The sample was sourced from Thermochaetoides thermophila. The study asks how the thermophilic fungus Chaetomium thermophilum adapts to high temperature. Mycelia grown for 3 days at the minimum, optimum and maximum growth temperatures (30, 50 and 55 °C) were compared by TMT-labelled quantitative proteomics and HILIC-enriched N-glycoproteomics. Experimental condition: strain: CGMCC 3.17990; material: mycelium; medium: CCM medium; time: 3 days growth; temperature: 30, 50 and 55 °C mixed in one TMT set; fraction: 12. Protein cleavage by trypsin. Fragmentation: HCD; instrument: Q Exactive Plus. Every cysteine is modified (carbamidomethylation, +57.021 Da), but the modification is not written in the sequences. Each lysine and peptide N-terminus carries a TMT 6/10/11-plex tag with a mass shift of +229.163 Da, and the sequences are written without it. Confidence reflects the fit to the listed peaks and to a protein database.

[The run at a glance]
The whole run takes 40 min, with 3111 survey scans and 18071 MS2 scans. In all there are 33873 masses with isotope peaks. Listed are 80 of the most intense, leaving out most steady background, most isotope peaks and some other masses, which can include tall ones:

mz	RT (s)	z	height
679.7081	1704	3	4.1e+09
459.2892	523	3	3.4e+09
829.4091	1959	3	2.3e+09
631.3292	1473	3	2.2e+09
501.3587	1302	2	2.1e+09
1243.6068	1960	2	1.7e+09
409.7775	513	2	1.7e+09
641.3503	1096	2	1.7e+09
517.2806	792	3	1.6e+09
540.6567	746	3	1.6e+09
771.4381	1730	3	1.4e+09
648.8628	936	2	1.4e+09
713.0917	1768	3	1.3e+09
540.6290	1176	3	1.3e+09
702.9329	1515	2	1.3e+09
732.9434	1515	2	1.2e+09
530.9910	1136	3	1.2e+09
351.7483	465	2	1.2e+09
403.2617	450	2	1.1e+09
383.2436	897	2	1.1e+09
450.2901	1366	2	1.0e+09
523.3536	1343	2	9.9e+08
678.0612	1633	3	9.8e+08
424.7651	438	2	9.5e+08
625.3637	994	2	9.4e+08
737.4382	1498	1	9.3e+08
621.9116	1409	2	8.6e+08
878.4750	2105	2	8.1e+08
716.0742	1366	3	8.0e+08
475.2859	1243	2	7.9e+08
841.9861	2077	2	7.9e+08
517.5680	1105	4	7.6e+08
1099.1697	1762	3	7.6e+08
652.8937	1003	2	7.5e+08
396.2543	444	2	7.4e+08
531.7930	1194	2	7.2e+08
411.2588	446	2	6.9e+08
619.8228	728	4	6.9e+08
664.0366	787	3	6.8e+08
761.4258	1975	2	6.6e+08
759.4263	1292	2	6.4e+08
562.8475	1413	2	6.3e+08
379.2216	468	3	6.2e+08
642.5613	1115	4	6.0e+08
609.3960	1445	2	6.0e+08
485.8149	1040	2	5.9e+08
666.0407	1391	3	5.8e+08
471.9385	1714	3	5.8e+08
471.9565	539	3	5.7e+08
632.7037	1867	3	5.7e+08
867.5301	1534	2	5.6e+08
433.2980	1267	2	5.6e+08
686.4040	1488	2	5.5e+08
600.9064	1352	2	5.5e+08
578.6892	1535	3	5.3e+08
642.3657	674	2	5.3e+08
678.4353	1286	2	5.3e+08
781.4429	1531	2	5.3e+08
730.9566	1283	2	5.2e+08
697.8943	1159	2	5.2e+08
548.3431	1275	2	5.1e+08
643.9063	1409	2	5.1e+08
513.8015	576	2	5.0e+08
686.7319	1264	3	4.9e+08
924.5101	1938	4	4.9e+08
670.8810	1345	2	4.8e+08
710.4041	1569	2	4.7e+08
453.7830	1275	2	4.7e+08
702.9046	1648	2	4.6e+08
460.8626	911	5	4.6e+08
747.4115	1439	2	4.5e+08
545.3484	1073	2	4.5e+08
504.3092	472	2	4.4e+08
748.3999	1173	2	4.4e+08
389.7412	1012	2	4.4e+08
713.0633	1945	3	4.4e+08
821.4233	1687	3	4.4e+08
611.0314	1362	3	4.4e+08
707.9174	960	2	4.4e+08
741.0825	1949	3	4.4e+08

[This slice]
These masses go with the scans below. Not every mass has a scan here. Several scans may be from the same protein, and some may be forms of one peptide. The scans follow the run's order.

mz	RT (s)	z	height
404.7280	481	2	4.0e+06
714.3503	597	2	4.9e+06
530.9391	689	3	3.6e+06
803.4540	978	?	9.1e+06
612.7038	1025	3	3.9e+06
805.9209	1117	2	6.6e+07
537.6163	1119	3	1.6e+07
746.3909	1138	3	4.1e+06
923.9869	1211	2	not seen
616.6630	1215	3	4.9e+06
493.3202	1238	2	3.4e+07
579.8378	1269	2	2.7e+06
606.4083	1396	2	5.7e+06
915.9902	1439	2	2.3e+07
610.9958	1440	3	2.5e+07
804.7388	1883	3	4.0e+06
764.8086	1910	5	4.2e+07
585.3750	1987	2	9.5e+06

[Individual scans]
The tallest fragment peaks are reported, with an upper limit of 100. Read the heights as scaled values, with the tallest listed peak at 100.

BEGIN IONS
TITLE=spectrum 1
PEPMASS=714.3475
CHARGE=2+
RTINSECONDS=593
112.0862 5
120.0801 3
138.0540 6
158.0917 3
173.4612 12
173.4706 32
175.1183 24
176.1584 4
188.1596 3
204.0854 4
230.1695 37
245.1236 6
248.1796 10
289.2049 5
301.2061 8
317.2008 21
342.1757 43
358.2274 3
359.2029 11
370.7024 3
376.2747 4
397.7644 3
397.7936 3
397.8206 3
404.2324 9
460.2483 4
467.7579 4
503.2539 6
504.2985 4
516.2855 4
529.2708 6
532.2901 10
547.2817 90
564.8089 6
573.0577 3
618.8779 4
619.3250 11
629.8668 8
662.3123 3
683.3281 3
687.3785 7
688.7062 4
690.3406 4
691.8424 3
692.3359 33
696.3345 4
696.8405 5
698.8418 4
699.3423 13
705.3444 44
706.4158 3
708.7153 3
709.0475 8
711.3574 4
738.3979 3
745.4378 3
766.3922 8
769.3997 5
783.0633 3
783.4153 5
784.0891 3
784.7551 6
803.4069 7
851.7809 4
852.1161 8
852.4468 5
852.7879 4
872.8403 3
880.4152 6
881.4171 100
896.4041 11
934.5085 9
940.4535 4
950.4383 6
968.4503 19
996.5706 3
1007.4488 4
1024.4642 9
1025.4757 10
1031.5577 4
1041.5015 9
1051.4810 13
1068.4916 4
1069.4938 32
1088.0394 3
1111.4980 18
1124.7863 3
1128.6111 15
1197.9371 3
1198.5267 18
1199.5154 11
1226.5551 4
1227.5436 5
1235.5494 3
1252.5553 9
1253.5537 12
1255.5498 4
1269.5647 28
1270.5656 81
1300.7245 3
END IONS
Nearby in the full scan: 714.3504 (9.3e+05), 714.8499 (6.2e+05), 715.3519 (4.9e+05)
Peak assignments: -
Candidate sequences: no peptide assigned

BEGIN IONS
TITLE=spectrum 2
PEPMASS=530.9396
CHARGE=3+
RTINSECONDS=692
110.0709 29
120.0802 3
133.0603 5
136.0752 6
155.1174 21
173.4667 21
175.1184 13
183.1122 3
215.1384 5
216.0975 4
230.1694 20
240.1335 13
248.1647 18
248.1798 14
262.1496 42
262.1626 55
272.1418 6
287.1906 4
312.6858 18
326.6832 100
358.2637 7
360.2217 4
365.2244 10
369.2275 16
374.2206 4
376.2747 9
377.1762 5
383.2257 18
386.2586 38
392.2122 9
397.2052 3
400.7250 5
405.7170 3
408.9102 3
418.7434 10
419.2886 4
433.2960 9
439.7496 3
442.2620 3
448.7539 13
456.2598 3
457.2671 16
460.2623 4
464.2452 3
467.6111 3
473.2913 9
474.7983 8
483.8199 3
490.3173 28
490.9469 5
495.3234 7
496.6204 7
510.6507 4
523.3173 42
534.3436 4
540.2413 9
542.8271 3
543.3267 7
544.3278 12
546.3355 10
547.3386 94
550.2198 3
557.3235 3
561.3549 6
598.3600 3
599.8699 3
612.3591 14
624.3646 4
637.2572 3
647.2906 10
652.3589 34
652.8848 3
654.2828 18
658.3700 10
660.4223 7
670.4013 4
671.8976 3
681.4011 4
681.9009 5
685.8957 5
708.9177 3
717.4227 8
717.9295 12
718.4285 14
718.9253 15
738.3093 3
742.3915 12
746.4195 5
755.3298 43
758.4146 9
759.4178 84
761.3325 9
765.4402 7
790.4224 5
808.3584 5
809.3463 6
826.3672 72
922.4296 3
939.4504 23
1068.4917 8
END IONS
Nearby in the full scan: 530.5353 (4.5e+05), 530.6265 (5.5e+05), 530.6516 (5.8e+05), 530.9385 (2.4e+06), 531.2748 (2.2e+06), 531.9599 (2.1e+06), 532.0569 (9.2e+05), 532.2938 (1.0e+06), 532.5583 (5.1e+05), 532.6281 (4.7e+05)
Peak assignments: [(110.0709, "immonium H"), (136.0752, "immonium Y"), (175.1184, "y1"), (216.0975, "internal TN"), (230.1694, "tag ion"), (262.1496, "y2"), (262.1626, "b3^2"), (287.1906, "b1"), (326.6832, "b4^2"), (358.2637, "a2"), (374.2206, "b5-H2O^2"), (377.1762, "y3"), (383.2257, "b5^2"), (386.2586, "b2"), (418.7434, "b6^2"), (460.2623, "b7-H2O^2"), (495.3234, "a3"), (523.3173, "b3"), (540.2413, "y4"), (624.3646, "a4"), (637.2572, "y5-NH3"), (652.3589, "b4"), (654.2828, "y5"), (738.3093, "y6-NH3"), (755.3298, "y6"), (765.4402, "b5"), (808.3584, "y7-H2O"), (809.3463, "y7-NH3"), (826.3672, "y7"), (922.4296, "y8-NH3"), (939.4504, "y8"), (1068.4917, "y9")]
Candidate sequences:
1) GVHEIATNYDSR (99%)
Source protein: Putative inositol polyphosphate protein (CTHT_0061260, G0SF95, Chaetomium thermophilum)

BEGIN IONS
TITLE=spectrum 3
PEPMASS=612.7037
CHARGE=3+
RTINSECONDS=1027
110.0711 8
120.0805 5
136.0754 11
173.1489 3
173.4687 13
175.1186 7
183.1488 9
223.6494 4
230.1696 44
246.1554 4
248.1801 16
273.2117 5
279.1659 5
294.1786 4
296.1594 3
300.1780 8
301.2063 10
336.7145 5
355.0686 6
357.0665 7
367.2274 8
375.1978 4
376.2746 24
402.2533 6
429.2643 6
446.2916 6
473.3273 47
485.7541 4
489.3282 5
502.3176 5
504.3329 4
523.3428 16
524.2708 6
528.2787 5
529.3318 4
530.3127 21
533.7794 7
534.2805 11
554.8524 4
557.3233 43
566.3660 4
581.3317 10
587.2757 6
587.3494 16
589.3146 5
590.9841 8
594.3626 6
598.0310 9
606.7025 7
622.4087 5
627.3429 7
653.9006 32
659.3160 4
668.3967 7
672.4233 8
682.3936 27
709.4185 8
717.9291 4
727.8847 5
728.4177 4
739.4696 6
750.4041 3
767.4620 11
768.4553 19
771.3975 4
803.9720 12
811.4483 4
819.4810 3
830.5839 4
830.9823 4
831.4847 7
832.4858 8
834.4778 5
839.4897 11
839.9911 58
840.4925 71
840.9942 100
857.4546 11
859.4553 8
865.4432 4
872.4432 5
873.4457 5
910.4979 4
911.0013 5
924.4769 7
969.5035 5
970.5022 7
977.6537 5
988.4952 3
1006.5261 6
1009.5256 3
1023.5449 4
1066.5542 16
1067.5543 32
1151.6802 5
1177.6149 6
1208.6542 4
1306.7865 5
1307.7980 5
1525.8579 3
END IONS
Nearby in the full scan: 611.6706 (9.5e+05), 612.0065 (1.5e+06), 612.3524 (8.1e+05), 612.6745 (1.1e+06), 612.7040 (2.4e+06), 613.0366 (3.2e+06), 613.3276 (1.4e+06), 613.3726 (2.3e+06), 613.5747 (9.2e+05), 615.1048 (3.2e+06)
Peak assignments: [(120.0805, "immonium F"), (230.1696, "tag ion"), (273.2117, "a1"), (301.2063, "b1"), (376.2746, "y1"), (402.2533, "b2"), (473.3273, "y2"), (489.3282, "y4^2"), (502.3176, "a3"), (530.3127, "b3"), (554.8524, "y5^2"), (606.7025, "precursor-H2O^3"), (653.9006, "y7^2"), (682.3936, "b8^2"), (709.4185, "y8-NH3^2"), (717.9291, "y8^2"), (728.4177, "b5"), (768.4553, "y9^2"), (830.5839, "y3"), (834.4778, "internal PTMFK"), (859.4553, "b6"), (977.6537, "y4"), (1006.5261, "b7"), (1306.7865, "y7"), (1307.7980, "y7 13C")]
Candidate sequences:
1) ATQPTMFKPK (99%)
Source protein: DNA ligase (CTHT_0069830, G0SHF4, Chaetomium thermophilum)

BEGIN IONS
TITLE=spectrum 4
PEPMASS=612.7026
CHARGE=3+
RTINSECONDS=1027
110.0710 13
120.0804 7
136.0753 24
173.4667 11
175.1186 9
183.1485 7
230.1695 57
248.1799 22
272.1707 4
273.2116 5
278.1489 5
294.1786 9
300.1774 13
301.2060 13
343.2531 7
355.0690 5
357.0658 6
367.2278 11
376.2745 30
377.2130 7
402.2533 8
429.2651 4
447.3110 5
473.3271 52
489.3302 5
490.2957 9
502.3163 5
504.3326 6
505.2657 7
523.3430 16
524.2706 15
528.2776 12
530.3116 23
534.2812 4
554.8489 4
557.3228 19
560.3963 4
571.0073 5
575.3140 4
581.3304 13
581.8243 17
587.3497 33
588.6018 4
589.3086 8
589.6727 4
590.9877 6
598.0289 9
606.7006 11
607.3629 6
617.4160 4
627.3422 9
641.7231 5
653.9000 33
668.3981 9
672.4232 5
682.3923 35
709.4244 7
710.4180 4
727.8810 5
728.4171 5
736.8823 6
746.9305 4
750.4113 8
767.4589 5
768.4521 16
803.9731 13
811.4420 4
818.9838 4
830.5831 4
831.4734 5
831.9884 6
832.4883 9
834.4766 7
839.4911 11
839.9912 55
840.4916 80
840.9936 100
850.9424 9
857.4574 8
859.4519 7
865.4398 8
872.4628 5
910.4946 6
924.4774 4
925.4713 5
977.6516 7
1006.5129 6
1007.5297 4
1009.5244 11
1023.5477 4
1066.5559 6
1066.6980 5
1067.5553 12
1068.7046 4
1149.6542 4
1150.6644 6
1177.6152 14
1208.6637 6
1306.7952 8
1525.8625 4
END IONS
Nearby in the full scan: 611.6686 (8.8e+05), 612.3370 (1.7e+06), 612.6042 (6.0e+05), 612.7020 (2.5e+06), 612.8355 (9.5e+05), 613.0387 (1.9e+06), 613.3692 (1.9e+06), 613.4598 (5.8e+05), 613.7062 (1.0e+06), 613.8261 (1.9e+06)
The same precursor as scan 3 and at about the same time. Shared peaks include that scan's y2, y3, y4, y4^2, y5^2, y7, y7^2 and y9^2.
Peak assignments: [(120.0804, "immonium F"), (230.1695, "tag ion"), (273.2116, "a1"), (301.2060, "b1"), (376.2745, "y1"), (402.2533, "b2"), (473.3271, "y2"), (489.3302, "y4^2"), (502.3163, "a3"), (530.3116, "b3"), (554.8489, "y5^2"), (606.7006, "precursor-H2O^3"), (653.9000, "y7^2"), (682.3923, "b8^2"), (728.4171, "b5"), (768.4521, "y9^2"), (830.5831, "y3"), (834.4766, "internal PTMFK"), (859.4519, "b6"), (977.6516, "y4"), (1006.5129, "b7"), (1306.7952, "y7")]
Candidate sequences:
1) ATQPTMFKPK (99%)
Source protein: DNA ligase (CTHT_0069830, G0SHF4, Chaetomium thermophilum)

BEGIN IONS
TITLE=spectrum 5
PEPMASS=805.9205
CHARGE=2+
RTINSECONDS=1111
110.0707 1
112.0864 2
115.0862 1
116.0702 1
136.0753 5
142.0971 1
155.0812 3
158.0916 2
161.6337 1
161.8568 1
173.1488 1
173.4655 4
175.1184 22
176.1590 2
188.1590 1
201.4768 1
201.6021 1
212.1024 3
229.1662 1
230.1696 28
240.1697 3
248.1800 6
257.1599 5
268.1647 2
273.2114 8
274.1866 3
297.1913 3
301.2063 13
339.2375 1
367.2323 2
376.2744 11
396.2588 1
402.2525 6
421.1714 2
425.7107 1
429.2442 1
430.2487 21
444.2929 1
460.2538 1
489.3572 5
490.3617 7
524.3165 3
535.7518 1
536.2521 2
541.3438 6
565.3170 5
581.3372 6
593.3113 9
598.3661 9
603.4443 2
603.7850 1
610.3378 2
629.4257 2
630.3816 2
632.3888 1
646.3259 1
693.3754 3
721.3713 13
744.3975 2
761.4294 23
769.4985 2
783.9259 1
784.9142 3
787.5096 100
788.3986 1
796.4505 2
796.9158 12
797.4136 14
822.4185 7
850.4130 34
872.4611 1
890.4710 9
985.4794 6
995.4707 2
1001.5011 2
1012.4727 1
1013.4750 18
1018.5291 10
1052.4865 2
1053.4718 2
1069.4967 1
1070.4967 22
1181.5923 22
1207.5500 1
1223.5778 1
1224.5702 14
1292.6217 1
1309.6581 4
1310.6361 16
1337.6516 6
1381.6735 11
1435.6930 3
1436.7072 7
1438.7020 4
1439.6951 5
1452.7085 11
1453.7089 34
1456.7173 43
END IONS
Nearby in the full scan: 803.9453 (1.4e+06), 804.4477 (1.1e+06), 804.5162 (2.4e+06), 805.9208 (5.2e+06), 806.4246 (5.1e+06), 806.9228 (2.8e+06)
Peak assignments: [(112.0864, "immonium R-NH3"), (136.0753, "immonium Y"), (155.0812, "internal GP"), (158.0916, "y1-NH3"), (175.1184, "y1"), (212.1024, "internal GPG"), (230.1696, "tag ion"), (257.1599, "y2-NH3"), (268.1647, "internal PGI"), (273.2114, "a1"), (274.1866, "y2"), (301.2063, "b1"), (367.2323, "internal PGIV"), (402.2525, "a2"), (421.1714, "internal EYQ"), (430.2487, "b2"), (444.2929, "y4"), (524.3165, "y5-NH3"), (541.3438, "y5"), (565.3170, "a3"), (581.3372, "y6-NH3"), (593.3113, "b3"), (598.3661, "y6"), (693.3754, "a4"), (721.3713, "b4"), (744.3975, "y7-NH3"), (761.4294, "y7"), (796.9158, "precursor-H2O^2"), (797.4136, "precursor-NH3^2"), (822.4185, "a5"), (850.4130, "b5"), (872.4611, "y8-H2O"), (890.4710, "y8"), (985.4794, "a6"), (995.4707, "b6-H2O"), (1001.5011, "y9-NH3"), (1013.4750, "b6"), (1018.5291, "y9"), (1052.4865, "b7-H2O"), (1053.4718, "b7-NH3"), (1070.4967, "b7"), (1181.5923, "y10"), (1207.5500, "b9-NH3"), (1224.5702, "b9"), (1292.6217, "y11-H2O"), (1309.6581, "a10"), (1310.6361, "y11"), (1337.6516, "b10")]
Candidate sequences:
1) AEYQEYGPGIVR (99%)
Source protein: Actin-related protein 3 (CTHT_0004610, G0RXX3, Chaetomium thermophilum)

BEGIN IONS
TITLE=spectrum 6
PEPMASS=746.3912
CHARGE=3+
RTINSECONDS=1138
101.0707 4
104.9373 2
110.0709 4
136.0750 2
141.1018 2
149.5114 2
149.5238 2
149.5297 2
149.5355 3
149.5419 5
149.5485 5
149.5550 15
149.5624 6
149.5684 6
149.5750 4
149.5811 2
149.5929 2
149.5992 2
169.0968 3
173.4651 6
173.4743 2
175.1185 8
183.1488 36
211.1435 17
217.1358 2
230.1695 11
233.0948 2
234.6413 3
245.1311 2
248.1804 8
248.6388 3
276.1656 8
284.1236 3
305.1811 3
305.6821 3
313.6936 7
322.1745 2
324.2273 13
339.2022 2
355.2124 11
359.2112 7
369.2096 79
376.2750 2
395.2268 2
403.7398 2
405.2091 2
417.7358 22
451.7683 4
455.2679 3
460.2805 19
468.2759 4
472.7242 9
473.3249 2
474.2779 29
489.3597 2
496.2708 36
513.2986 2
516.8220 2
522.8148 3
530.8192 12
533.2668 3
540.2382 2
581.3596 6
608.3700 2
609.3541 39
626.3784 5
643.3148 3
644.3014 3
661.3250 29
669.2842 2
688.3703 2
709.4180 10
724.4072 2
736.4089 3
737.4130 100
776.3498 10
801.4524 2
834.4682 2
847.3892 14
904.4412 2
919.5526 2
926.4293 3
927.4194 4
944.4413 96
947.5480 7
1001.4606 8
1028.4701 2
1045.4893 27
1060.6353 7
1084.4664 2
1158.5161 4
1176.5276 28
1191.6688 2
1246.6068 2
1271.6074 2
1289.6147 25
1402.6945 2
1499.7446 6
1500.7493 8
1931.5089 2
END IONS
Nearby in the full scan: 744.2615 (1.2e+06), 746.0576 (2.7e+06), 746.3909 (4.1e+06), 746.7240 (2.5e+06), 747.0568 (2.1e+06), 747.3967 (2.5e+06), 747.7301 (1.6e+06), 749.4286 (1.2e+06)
Peak assignments: [(101.0707, "immonium Q"), (110.0709, "immonium H"), (141.1018, "internal PA-CO"), (169.0968, "internal PA"), (175.1185, "y1"), (183.1488, "internal PI-CO"), (211.1435, "internal PI"), (217.1358, "internal LM-CO"), (230.1695, "tag ion"), (233.0948, "internal MT"), (245.1311, "internal LM"), (248.6388, "b2^2"), (276.1656, "y2"), (284.1236, "internal PAD"), (305.1811, "b3^2"), (305.6821, "b3^2 13C"), (324.2273, "internal PIL"), (339.2022, "internal LQP"), (359.2112, "b1"), (369.2096, "b4^2"), (405.2091, "y3"), (417.7358, "b5^2"), (455.2679, "internal PILM"), (468.2759, "a2"), (472.7242, "y8^2"), (474.2779, "b6^2"), (496.2708, "b2"), (530.8192, "b7^2"), (533.2668, "y4"), (540.2382, "internal PADQQ"), (581.3596, "a3"), (609.3541, "b3"), (643.3148, "y5-H2O"), (644.3014, "y5-NH3"), (661.3250, "y5"), (669.2842, "internal PADQQE"), (709.4180, "a4"), (737.4130, "b4"), (776.3498, "y6"), (834.4682, "b5"), (847.3892, "y7"), (919.5526, "a6"), (926.4293, "y8-H2O"), (927.4194, "y8-NH3"), (944.4413, "y8"), (947.5480, "b6"), (1028.4701, "y9-NH3"), (1045.4893, "y9"), (1060.6353, "b7"), (1158.5161, "y10-H2O"), (1176.5276, "y10"), (1191.6688, "b8"), (1271.6074, "y11-H2O"), (1289.6147, "y11"), (1402.6945, "y12"), (1499.7446, "y13"), (1500.7493, "y13 13C")]
Candidate sequences:
1) EHLQPILMTPADQQETR selected as M+1 (99%)
Source protein: Mediator complex subunit 15 KIX domain-containing protein (CTHT_0070460, G0SHL5, Chaetomium thermophilum)

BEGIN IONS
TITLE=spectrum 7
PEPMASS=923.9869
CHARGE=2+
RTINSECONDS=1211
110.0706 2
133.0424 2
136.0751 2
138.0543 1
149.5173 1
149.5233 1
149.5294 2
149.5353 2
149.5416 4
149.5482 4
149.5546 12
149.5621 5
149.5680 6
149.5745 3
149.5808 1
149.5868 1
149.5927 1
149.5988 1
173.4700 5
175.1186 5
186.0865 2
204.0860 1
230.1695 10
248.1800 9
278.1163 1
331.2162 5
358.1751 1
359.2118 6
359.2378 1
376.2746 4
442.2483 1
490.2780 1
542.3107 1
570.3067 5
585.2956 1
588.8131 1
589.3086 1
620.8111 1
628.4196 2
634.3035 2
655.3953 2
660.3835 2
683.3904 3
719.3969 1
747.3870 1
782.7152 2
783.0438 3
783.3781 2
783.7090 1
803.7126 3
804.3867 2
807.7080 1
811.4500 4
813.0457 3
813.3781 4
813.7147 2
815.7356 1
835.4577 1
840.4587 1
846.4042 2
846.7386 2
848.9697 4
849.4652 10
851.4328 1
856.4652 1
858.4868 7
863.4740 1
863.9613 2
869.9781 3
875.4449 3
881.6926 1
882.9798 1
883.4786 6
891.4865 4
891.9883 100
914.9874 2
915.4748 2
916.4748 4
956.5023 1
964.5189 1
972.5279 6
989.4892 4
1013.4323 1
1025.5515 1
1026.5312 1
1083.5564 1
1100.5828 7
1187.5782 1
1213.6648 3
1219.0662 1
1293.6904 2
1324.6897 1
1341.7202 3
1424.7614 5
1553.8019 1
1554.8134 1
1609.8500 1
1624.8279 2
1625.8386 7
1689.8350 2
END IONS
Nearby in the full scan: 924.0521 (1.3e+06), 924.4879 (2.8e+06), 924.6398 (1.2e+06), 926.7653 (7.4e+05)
Peak assignments: [(175.1186, "y1"), (230.1695, "tag ion"), (331.2162, "a1"), (359.2118, "b1"), (359.2378, "y3"), (442.2483, "b2-CH4SO"), (490.2780, "y4"), (570.3067, "b3-CH4SO"), (634.3035, "b3"), (660.3835, "y6"), (683.3904, "b4-CH4SO"), (719.3969, "a4"), (747.3870, "b4"), (811.4500, "b5-CH4SO"), (858.4868, "y8"), (875.4449, "b5"), (891.9883, "precursor-CH4SO^2"), (914.9874, "precursor-H2O^2"), (915.4748, "precursor-NH3^2"), (972.5279, "y9"), (989.4892, "b6"), (1083.5564, "y10-NH3"), (1100.5828, "y10"), (1187.5782, "b8"), (1213.6648, "y11"), (1293.6904, "b10-CH4SO"), (1324.6897, "y12-NH3"), (1341.7202, "y12"), (1424.7614, "y13-CH4SO")]
Candidate sequences:
1) EM(ox)QIQNPTAVMIAR (99%)
Source protein: T-complex protein 1 subunit zeta (CTHT_0019120, G0S2Z9, Chaetomium thermophilum)

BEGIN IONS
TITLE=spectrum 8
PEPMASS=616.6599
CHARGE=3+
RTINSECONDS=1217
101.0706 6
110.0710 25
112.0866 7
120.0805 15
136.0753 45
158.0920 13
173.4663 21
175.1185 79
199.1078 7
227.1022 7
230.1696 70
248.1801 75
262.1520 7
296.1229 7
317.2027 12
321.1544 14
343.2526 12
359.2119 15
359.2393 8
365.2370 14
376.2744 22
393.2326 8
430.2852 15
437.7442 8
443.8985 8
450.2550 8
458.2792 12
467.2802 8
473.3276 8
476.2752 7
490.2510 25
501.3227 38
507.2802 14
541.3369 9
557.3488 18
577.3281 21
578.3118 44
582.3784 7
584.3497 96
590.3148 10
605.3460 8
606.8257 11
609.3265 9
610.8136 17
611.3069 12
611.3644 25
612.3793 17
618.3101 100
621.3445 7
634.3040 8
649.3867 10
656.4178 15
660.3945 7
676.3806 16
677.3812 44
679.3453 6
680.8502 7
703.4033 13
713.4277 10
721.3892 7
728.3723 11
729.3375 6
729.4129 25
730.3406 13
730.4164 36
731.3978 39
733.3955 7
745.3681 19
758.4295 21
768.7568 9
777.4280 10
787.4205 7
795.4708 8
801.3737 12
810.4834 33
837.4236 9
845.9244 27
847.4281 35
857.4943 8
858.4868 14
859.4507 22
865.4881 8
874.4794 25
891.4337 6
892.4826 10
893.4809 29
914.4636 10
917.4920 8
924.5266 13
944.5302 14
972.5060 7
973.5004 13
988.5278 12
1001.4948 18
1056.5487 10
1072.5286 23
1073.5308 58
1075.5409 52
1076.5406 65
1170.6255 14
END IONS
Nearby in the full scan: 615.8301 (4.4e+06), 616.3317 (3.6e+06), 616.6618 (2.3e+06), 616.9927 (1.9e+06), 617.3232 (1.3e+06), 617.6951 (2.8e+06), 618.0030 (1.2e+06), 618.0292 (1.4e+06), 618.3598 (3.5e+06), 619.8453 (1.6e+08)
Peak assignments: [(101.0706, "immonium Q"), (112.0866, "immonium R-NH3"), (158.0920, "y1-NH3"), (175.1185, "y1"), (230.1696, "tag ion"), (359.2119, "b1"), (359.2393, "y3"), (437.7442, "y8^2"), (490.2510, "b2"), (590.3148, "a3"), (605.3460, "y5"), (606.8257, "y11-NH3^2"), (612.3793, "y6-CH4SO"), (618.3101, "b3"), (676.3806, "y6"), (677.3812, "y6 13C"), (703.4033, "a4"), (713.4277, "y7-CH4SO"), (731.3978, "b4"), (777.4280, "y7"), (810.4834, "y8-CH4SO"), (859.4507, "b5"), (874.4794, "y8"), (924.5266, "y9-CH4SO"), (973.5004, "b6"), (988.5278, "y9")]
Candidate sequences:
1) EMQIQNPTAVM(ox)IAR selected as M+1 (99%)
Source protein: T-complex protein 1 subunit zeta (CTHT_0019120, G0S2Z9, Chaetomium thermophilum)

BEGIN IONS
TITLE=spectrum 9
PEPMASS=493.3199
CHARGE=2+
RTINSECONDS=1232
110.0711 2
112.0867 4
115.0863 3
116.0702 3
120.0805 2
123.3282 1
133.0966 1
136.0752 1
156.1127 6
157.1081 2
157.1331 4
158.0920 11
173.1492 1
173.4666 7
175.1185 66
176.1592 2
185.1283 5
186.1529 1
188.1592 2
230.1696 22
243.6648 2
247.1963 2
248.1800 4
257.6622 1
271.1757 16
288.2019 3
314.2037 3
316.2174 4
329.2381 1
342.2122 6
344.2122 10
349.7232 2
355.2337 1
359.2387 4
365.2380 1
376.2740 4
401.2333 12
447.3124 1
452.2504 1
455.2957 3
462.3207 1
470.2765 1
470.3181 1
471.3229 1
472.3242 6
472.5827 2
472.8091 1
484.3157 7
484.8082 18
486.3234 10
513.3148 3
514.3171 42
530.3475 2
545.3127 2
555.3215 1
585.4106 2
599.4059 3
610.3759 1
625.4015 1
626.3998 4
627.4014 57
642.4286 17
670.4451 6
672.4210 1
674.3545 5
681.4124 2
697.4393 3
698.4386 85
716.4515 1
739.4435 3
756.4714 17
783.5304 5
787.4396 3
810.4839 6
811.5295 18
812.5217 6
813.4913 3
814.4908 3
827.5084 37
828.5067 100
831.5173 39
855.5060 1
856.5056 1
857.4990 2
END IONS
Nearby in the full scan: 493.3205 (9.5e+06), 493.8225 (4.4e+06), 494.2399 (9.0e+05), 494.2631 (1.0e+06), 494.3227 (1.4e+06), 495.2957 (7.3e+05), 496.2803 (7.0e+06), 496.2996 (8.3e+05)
Peak assignments: [(112.0867, "immonium R-NH3"), (157.1081, "y1-H2O"), (157.1331, "internal LA-CO"), (158.0920, "y1-NH3"), (175.1185, "y1"), (185.1283, "internal LA"), (230.1696, "tag ion"), (271.1757, "y2-NH3"), (288.2019, "y2"), (316.2174, "a1"), (342.2122, "y3-NH3"), (344.2122, "b1"), (355.2337, "internal GILA"), (359.2387, "y3"), (401.2333, "b2"), (455.2957, "y4-NH3"), (472.3242, "y4"), (484.3157, "precursor-H2O^2"), (484.8082, "precursor-NH3^2"), (486.3234, "a3"), (514.3171, "b3"), (585.4106, "y5"), (599.4059, "a4"), (610.3759, "b4-NH3"), (625.4015, "y6-NH3"), (627.4014, "b4"), (642.4286, "y6"), (670.4451, "a5"), (681.4124, "b5-NH3"), (698.4386, "b5"), (783.5304, "a6"), (811.5295, "b6")]
Candidate sequences:
1) NGILALR (99%)
Source protein: T-complex protein 1 subunit zeta (CTHT_0019120, G0S2Z9, Chaetomium thermophilum)

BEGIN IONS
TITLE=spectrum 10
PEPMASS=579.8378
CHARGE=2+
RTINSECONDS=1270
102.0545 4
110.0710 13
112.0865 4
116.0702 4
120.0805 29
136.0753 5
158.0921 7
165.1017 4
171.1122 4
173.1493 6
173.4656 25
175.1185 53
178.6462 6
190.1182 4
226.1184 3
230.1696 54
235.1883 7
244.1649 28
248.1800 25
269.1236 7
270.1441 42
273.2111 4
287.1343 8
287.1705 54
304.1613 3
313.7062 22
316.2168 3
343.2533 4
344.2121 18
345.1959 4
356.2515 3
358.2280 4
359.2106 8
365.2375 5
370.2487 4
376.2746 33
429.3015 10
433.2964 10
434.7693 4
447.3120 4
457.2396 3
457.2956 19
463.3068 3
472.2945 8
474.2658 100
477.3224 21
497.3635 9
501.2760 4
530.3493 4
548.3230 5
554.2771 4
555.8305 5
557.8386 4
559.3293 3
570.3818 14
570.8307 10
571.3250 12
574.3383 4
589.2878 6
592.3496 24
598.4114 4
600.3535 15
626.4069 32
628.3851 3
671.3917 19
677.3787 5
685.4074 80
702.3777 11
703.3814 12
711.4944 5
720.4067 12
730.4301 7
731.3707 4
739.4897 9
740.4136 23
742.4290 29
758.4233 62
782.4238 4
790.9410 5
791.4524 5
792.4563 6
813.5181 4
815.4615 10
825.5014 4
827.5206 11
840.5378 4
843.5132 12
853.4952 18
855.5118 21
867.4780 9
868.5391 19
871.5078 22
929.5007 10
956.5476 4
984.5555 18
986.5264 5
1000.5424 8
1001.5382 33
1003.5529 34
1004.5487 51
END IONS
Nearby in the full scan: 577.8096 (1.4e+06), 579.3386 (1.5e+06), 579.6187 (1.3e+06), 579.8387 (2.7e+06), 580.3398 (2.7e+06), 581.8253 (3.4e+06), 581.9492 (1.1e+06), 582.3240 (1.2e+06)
Peak assignments: [(102.0545, "immonium E"), (112.0865, "immonium R-NH3"), (158.0921, "y1-NH3"), (175.1185, "y1"), (230.1696, "tag ion"), (287.1343, "y2-NH3"), (304.1613, "y2"), (316.2168, "a1"), (344.2121, "b1"), (429.3015, "a2"), (457.2396, "y4-NH3"), (457.2956, "b2"), (474.2658, "y4"), (570.3818, "b3"), (570.8307, "precursor-H2O^2"), (571.3250, "precursor-NH3^2"), (589.2878, "y5"), (685.4074, "b4"), (702.3777, "y6"), (742.4290, "b5"), (815.4615, "y7"), (827.5206, "a6"), (855.5118, "b6"), (984.5555, "b7")]
Candidate sequences:
1) NIIN(deam)GLER (99%)
Source protein: Eukaryotic translation initiation factor 3 subunit K (CTHT_0019100, G0S2Z7, Chaetomium thermophilum)

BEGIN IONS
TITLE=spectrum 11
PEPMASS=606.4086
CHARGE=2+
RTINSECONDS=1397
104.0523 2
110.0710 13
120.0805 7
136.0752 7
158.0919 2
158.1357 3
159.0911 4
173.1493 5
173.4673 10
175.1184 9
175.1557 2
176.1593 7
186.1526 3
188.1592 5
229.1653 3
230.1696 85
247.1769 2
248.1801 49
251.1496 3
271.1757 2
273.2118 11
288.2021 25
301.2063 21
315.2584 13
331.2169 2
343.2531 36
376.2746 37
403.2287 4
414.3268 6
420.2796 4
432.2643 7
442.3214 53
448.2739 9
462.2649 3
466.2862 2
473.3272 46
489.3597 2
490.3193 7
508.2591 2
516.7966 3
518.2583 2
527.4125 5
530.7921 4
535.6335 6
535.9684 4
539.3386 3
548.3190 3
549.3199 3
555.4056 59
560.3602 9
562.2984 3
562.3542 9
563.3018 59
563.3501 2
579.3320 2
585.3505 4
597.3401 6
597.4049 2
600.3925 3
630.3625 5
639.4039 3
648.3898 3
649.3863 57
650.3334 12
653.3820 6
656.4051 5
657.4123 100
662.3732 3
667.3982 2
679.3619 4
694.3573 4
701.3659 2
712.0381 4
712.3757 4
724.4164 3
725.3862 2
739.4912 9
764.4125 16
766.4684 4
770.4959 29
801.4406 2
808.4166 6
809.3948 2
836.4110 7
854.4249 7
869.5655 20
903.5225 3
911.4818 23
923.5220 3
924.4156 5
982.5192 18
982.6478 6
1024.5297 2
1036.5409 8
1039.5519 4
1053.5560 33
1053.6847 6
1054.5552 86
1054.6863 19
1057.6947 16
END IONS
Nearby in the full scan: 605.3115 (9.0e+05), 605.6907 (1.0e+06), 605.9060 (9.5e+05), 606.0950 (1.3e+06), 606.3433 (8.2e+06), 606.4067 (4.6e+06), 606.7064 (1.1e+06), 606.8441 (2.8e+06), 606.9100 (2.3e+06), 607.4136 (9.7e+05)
Peak assignments: [(230.1696, "tag ion"), (315.2584, "a1"), (343.2531, "b1"), (376.2746, "y1"), (414.3268, "a2"), (442.3214, "b2"), (473.3272, "y2"), (527.4125, "a3"), (555.4056, "b3"), (560.3602, "y3"), (597.4049, "precursor-H2O^2"), (639.4039, "y4-H2O"), (657.4123, "y4"), (739.4912, "b5"), (770.4959, "y5"), (869.5655, "y6")]
Candidate sequences:
1) LVLPSPK (99%)
Source protein: Mediator of RNA polymerase II transcription subunit 1 (CTHT_0063280, G0SEC7, Chaetomium thermophilum)

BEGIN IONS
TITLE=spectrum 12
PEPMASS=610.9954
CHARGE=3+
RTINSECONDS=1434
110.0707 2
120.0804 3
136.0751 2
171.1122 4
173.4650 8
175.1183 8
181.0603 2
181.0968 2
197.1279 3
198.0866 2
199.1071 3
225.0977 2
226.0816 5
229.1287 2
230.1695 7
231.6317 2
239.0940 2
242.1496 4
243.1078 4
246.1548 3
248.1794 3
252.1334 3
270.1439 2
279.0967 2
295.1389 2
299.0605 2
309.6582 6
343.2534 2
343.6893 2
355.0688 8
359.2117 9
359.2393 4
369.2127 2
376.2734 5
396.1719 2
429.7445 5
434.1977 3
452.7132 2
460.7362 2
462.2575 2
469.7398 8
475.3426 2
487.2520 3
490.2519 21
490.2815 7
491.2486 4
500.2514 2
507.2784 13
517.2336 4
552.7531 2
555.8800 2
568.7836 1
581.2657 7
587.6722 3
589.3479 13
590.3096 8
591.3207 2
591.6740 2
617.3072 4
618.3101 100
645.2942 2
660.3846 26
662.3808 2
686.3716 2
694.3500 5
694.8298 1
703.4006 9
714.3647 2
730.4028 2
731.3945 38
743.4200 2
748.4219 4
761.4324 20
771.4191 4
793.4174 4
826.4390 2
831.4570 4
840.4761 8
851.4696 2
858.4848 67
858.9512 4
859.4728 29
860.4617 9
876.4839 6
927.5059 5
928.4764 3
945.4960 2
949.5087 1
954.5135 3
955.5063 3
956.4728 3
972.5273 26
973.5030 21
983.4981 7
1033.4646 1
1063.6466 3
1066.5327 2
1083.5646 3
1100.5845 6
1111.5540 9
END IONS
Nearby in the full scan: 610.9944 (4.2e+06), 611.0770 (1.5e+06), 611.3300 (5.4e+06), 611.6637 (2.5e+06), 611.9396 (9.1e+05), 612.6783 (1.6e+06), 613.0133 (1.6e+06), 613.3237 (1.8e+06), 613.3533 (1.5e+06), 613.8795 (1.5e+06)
Relative to scan 7, the neutral mass is about 15.99 Da lighter. Recurring here: scan 7's b1, y1, y3, y4, y6, y8, y9 and y10. Shifted by that mass: scan 7's b3 to 618.3101, b4 to 731.3945, b6 to 973.5030.
Peak assignments: [(171.1122, "internal AV"), (175.1183, "y1"), (181.0968, "internal PT-H2O"), (199.1071, "internal PT"), (229.1287, "y2-NH3"), (230.1695, "tag ion"), (242.1496, "internal QI"), (243.1078, "internal QN"), (246.1548, "y2"), (252.1334, "internal PTA-H2O"), (270.1439, "internal PTA"), (359.2117, "b1"), (359.2393, "y3"), (369.2127, "internal PTAV"), (429.7445, "y8^2"), (462.2575, "a2"), (490.2519, "b2"), (490.2815, "y4"), (500.2514, "internal PTAVM"), (589.3479, "y5"), (590.3096, "a3"), (618.3101, "b3"), (660.3846, "y6"), (703.4006, "a4"), (714.3647, "b4-NH3"), (731.3945, "b4"), (743.4200, "y7-H2O"), (761.4324, "y7"), (840.4761, "y8-H2O"), (858.4848, "y8"), (945.4960, "a6"), (954.5135, "y9-H2O"), (955.5063, "y9-NH3"), (956.4728, "b6-NH3"), (972.5273, "y9"), (973.5030, "b6"), (1083.5646, "y10-NH3"), (1100.5845, "y10")]
Candidate sequences:
1) EMQIQNPTAVMIAR (99%)
Source protein: T-complex protein 1 subunit zeta (CTHT_0019120, G0S2Z9, Chaetomium thermophilum)

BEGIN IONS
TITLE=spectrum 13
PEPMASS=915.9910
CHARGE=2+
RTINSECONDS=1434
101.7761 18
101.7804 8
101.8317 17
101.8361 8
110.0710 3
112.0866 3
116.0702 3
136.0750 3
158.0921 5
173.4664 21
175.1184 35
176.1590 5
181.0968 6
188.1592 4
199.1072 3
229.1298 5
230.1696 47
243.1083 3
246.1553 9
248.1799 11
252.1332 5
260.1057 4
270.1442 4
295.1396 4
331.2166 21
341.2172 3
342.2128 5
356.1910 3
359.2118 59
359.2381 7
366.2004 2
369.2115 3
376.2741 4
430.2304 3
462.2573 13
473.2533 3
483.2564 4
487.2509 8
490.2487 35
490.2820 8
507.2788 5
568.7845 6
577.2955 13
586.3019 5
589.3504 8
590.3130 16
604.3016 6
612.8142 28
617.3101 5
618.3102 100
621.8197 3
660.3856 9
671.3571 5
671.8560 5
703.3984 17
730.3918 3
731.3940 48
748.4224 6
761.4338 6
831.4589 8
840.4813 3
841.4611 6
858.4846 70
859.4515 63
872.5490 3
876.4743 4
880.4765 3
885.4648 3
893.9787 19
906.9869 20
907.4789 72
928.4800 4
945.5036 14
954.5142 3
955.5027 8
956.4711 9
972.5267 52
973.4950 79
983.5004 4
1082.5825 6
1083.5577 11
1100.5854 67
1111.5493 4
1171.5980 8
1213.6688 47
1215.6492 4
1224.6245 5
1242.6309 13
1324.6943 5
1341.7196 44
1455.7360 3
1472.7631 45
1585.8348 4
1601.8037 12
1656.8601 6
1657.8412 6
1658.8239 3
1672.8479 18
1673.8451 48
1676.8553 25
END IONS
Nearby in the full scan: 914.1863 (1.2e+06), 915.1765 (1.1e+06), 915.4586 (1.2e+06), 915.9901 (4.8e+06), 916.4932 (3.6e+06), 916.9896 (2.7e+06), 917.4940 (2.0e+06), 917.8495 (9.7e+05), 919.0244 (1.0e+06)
Same neutral mass as scan 12, in a different charge state and at about the same time. The peaks in common include scan 12's y3, y4, y5, y6, y7, y8, y9 and y10.
Peak assignments: [(112.0866, "immonium R-NH3"), (158.0921, "y1-NH3"), (175.1184, "y1"), (181.0968, "internal PT-H2O"), (199.1072, "internal PT"), (229.1298, "y2-NH3"), (230.1696, "tag ion"), (243.1083, "internal QN"), (246.1553, "y2"), (252.1332, "internal PTA-H2O"), (260.1057, "internal MQ"), (270.1442, "internal PTA"), (331.2166, "a1"), (342.2128, "y3-NH3"), (356.1910, "internal IQN"), (359.2118, "b1"), (359.2381, "y3"), (369.2115, "internal PTAV"), (462.2573, "a2"), (473.2533, "y4-NH3"), (490.2487, "b2"), (490.2820, "y4"), (589.3504, "y5"), (590.3130, "a3"), (618.3102, "b3"), (660.3856, "y6"), (703.3984, "a4"), (731.3940, "b4"), (761.4338, "y7"), (831.4589, "a5"), (840.4813, "y8-H2O"), (841.4611, "y8-NH3"), (858.4846, "y8"), (859.4515, "b5"), (906.9869, "precursor-H2O^2"), (907.4789, "precursor-NH3^2"), (945.5036, "a6"), (954.5142, "y9-H2O"), (956.4711, "b6-NH3"), (972.5267, "y9"), (973.4950, "b6"), (1082.5825, "y10-H2O"), (1083.5577, "y10-NH3"), (1100.5854, "y10"), (1171.5980, "b8"), (1213.6688, "y11"), (1224.6245, "b9-H2O"), (1242.6309, "b9"), (1585.8348, "b12"), (1656.8601, "b13")]
Candidate sequences:
1) EMQIQNPTAVMIAR (99%)
Source protein: T-complex protein 1 subunit zeta (CTHT_0019120, G0S2Z9, Chaetomium thermophilum)

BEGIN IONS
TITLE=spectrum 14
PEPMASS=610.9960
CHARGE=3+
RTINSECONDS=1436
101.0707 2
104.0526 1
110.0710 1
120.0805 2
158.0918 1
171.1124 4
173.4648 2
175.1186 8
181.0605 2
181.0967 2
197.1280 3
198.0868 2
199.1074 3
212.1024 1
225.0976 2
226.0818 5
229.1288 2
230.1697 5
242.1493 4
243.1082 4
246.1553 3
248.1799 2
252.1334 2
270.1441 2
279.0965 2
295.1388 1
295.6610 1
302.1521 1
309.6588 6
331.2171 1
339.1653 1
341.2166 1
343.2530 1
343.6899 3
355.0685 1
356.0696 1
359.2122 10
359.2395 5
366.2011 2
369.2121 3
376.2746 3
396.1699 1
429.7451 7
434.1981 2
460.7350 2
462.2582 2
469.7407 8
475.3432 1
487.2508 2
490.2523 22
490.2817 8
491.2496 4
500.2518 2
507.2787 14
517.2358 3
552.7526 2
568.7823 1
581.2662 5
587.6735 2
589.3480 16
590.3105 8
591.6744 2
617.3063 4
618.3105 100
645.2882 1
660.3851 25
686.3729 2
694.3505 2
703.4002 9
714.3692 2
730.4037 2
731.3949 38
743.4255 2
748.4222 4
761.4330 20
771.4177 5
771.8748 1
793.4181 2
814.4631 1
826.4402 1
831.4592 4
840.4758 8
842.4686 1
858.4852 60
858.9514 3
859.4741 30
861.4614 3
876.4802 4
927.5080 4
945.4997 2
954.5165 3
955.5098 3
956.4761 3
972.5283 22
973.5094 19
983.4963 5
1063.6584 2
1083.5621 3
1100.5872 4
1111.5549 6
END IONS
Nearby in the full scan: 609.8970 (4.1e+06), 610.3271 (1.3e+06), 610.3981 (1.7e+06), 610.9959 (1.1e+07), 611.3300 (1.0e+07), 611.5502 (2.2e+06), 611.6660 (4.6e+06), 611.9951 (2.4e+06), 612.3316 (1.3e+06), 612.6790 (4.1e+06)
Same neutral mass as scan 13, in a different charge state and at about the same time. The peaks in common include scan 13's y3, y4, y5, y6, y7, y8, y9 and y10.
Peak assignments: [(101.0707, "immonium Q"), (104.0526, "immonium M"), (158.0918, "y1-NH3"), (171.1124, "internal AV"), (175.1186, "y1"), (181.0967, "internal PT-H2O"), (199.1074, "internal PT"), (212.1024, "internal NP"), (229.1288, "y2-NH3"), (230.1697, "tag ion"), (242.1493, "internal QI"), (243.1082, "internal QN"), (246.1553, "y2"), (252.1334, "internal PTA-H2O"), (270.1441, "internal PTA"), (302.1521, "internal AVM"), (331.2171, "a1"), (359.2122, "b1"), (359.2395, "y3"), (369.2121, "internal PTAV"), (429.7451, "y8^2"), (462.2582, "a2"), (490.2523, "b2"), (490.2817, "y4"), (500.2518, "internal PTAVM"), (589.3480, "y5"), (590.3105, "a3"), (618.3105, "b3"), (660.3851, "y6"), (703.4002, "a4"), (714.3692, "b4-NH3"), (731.3949, "b4"), (743.4255, "y7-H2O"), (761.4330, "y7"), (840.4758, "y8-H2O"), (858.4852, "y8"), (954.5165, "y9-H2O"), (955.5098, "y9-NH3"), (956.4761, "b6-NH3"), (972.5283, "y9"), (1083.5621, "y10-NH3"), (1100.5872, "y10")]
Candidate sequences:
1) EMQIQNPTAVMIAR (99%)
Source protein: T-complex protein 1 subunit zeta (CTHT_0019120, G0S2Z9, Chaetomium thermophilum)

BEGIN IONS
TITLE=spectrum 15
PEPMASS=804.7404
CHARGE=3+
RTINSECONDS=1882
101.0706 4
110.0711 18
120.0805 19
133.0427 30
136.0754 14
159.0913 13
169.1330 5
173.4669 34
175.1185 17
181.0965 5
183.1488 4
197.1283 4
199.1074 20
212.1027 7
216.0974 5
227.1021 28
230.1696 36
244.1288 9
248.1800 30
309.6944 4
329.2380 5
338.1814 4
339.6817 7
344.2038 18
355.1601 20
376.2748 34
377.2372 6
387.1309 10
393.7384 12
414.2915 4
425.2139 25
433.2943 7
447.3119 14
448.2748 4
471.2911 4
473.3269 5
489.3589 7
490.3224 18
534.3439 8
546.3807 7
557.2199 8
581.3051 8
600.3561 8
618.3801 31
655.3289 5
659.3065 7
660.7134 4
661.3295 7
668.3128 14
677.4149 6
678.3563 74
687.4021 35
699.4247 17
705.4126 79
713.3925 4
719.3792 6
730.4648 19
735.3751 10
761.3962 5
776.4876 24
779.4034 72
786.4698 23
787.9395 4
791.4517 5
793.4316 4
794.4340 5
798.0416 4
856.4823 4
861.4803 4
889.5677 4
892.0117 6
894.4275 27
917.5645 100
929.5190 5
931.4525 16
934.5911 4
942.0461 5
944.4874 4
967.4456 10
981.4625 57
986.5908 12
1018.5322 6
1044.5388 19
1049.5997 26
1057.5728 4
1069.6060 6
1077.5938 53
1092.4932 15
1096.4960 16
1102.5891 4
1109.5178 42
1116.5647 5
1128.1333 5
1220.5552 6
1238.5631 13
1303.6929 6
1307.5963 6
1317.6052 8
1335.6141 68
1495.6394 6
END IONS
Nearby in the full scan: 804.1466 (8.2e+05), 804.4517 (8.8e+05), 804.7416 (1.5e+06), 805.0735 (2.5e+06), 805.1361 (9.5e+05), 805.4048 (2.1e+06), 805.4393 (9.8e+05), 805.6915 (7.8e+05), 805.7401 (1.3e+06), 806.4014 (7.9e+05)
Peak assignments: [(101.0706, "immonium Q"), (120.0805, "immonium F"), (133.0427, "immonium C(cam)"), (136.0754, "immonium Y"), (175.1185, "y1"), (181.0965, "internal TP-H2O"), (199.1074, "internal TP"), (216.0974, "internal QS"), (227.1021, "internal PE"), (230.1696, "tag ion"), (244.1288, "internal GVS"), (338.1814, "y2"), (339.6817, "y6^2"), (355.1601, "internal PEQ"), (377.2372, "b1"), (387.1309, "internal CPE"), (425.2139, "y3"), (490.3224, "b2"), (557.2199, "internal PEQSD"), (581.3051, "y5"), (618.3801, "b3"), (659.3065, "y12-H2O^2"), (661.3295, "y6-NH3"), (668.3128, "y12^2"), (677.4149, "a4"), (678.3563, "y6"), (687.4021, "b4-H2O"), (705.4126, "b4"), (761.3962, "y7-H2O"), (779.4034, "y7"), (786.4698, "b5-H2O"), (889.5677, "a6"), (894.4275, "y8"), (917.5645, "b6"), (981.4625, "y9"), (1049.5997, "a7"), (1077.5938, "b7"), (1092.4932, "y10-NH3"), (1109.5178, "y10"), (1220.5552, "y11-H2O"), (1238.5631, "y11"), (1303.6929, "b9"), (1317.6052, "y12-H2O"), (1335.6141, "y12"), (1495.6394, "y13")]
Candidate sequences:
1) FLQSVLCPEQSDTPGVSYR (99%)
Source protein: Zinc finger domain-containing protein (CTHT_0030290, G0S3Q9, Chaetomium thermophilum)

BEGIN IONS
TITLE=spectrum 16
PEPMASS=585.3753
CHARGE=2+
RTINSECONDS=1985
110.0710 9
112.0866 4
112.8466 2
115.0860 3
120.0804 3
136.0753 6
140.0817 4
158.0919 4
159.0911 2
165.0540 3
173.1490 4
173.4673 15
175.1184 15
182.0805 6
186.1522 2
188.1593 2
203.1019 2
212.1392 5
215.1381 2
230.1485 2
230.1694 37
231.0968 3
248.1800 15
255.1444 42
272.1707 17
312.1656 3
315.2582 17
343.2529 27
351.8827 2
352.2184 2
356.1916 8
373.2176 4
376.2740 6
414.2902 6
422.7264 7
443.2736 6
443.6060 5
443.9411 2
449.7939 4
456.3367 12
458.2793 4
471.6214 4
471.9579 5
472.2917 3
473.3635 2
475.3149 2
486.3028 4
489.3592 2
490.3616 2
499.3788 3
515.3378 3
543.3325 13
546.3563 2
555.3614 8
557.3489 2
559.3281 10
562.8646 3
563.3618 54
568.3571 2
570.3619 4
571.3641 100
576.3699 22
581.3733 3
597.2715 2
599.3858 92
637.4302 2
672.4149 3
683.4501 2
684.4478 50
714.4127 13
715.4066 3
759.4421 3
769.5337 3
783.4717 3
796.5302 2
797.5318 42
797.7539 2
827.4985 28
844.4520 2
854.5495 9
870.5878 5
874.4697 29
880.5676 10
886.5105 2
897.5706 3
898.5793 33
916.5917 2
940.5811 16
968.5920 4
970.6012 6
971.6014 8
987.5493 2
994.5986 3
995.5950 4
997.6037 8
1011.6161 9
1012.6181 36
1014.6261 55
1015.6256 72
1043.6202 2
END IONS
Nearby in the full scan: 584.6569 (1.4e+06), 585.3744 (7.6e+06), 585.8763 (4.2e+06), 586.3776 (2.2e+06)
Peak assignments: [(112.0866, "immonium R-NH3"), (158.0919, "y1-NH3"), (175.1184, "y1"), (215.1381, "internal LT"), (230.1694, "tag ion"), (255.1444, "y2-NH3"), (272.1707, "y2"), (315.2582, "a1"), (343.2529, "b1"), (356.1916, "y3-NH3"), (373.2176, "y3"), (456.3367, "b2"), (486.3028, "y4"), (571.3641, "b3"), (576.3699, "precursor-H2O^2"), (581.3733, "y5-H2O"), (599.3858, "y5"), (684.4478, "b4"), (714.4127, "y6"), (769.5337, "a5"), (797.5318, "b5"), (827.4985, "y7"), (870.5878, "a6"), (880.5676, "b6-H2O"), (898.5793, "b6")]
Candidate sequences:
1) LLDLLTPR (99%)
Source protein: Exonuclease domain-containing protein (CTHT_0008960, G0S071, Chaetomium thermophilum)

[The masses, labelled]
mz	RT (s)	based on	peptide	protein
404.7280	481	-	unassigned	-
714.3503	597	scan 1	unassigned	-
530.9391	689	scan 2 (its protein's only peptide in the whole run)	GVHEIATNYDSR	Putative inositol polyphosphate protein (G0SF95) (rests on one peptide)
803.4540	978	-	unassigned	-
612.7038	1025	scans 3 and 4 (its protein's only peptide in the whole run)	ATQPTMFKPK	DNA ligase (G0SHF4) (rests on one peptide)
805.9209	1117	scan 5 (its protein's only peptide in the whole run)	AEYQEYGPGIVR	Actin-related protein 3 (G0RXX3) (rests on one peptide)
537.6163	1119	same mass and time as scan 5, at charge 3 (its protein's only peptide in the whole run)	AEYQEYGPGIVR	Actin-related protein 3 (G0RXX3) (rests on one peptide)
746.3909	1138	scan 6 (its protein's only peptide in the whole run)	EHLQPILMTPADQQETR selected as M+1	Mediator complex subunit 15 KIX domain-containing protein (G0SHL5) (rests on one peptide)
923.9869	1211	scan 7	EM(ox)QIQNPTAVMIAR	T-complex protein 1 subunit zeta (G0S2Z9)
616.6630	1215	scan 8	EMQIQNPTAVM(ox)IAR selected as M+1	T-complex protein 1 subunit zeta (G0S2Z9)
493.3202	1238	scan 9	NGILALR	T-complex protein 1 subunit zeta (G0S2Z9)
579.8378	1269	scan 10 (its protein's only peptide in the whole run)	NIIN(deam)GLER	Eukaryotic translation initiation factor 3 subunit K (G0S2Z7) (rests on one peptide)
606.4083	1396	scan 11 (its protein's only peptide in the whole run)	LVLPSPK	Mediator of RNA polymerase II transcription subunit 1 (G0SEC7) (rests on one peptide)
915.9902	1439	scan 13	EMQIQNPTAVMIAR	T-complex protein 1 subunit zeta (G0S2Z9)
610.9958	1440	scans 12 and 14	EMQIQNPTAVMIAR	T-complex protein 1 subunit zeta (G0S2Z9)
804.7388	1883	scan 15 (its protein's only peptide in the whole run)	FLQSVLCPEQSDTPGVSYR	Zinc finger domain-containing protein (G0S3Q9) (rests on one peptide)
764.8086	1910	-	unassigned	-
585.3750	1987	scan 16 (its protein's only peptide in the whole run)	LLDLLTPR	Exonuclease domain-containing protein (G0S071) (rests on one peptide)

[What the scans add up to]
- Scans 7, 8, 9, 12, 13 and 14: 2 peptides of T-complex protein 1 subunit zeta (CTHT_0019120, G0S2Z9, Chaetomium thermophilum). These scans cover residues 66-79 and 309-315 of its 546 residues.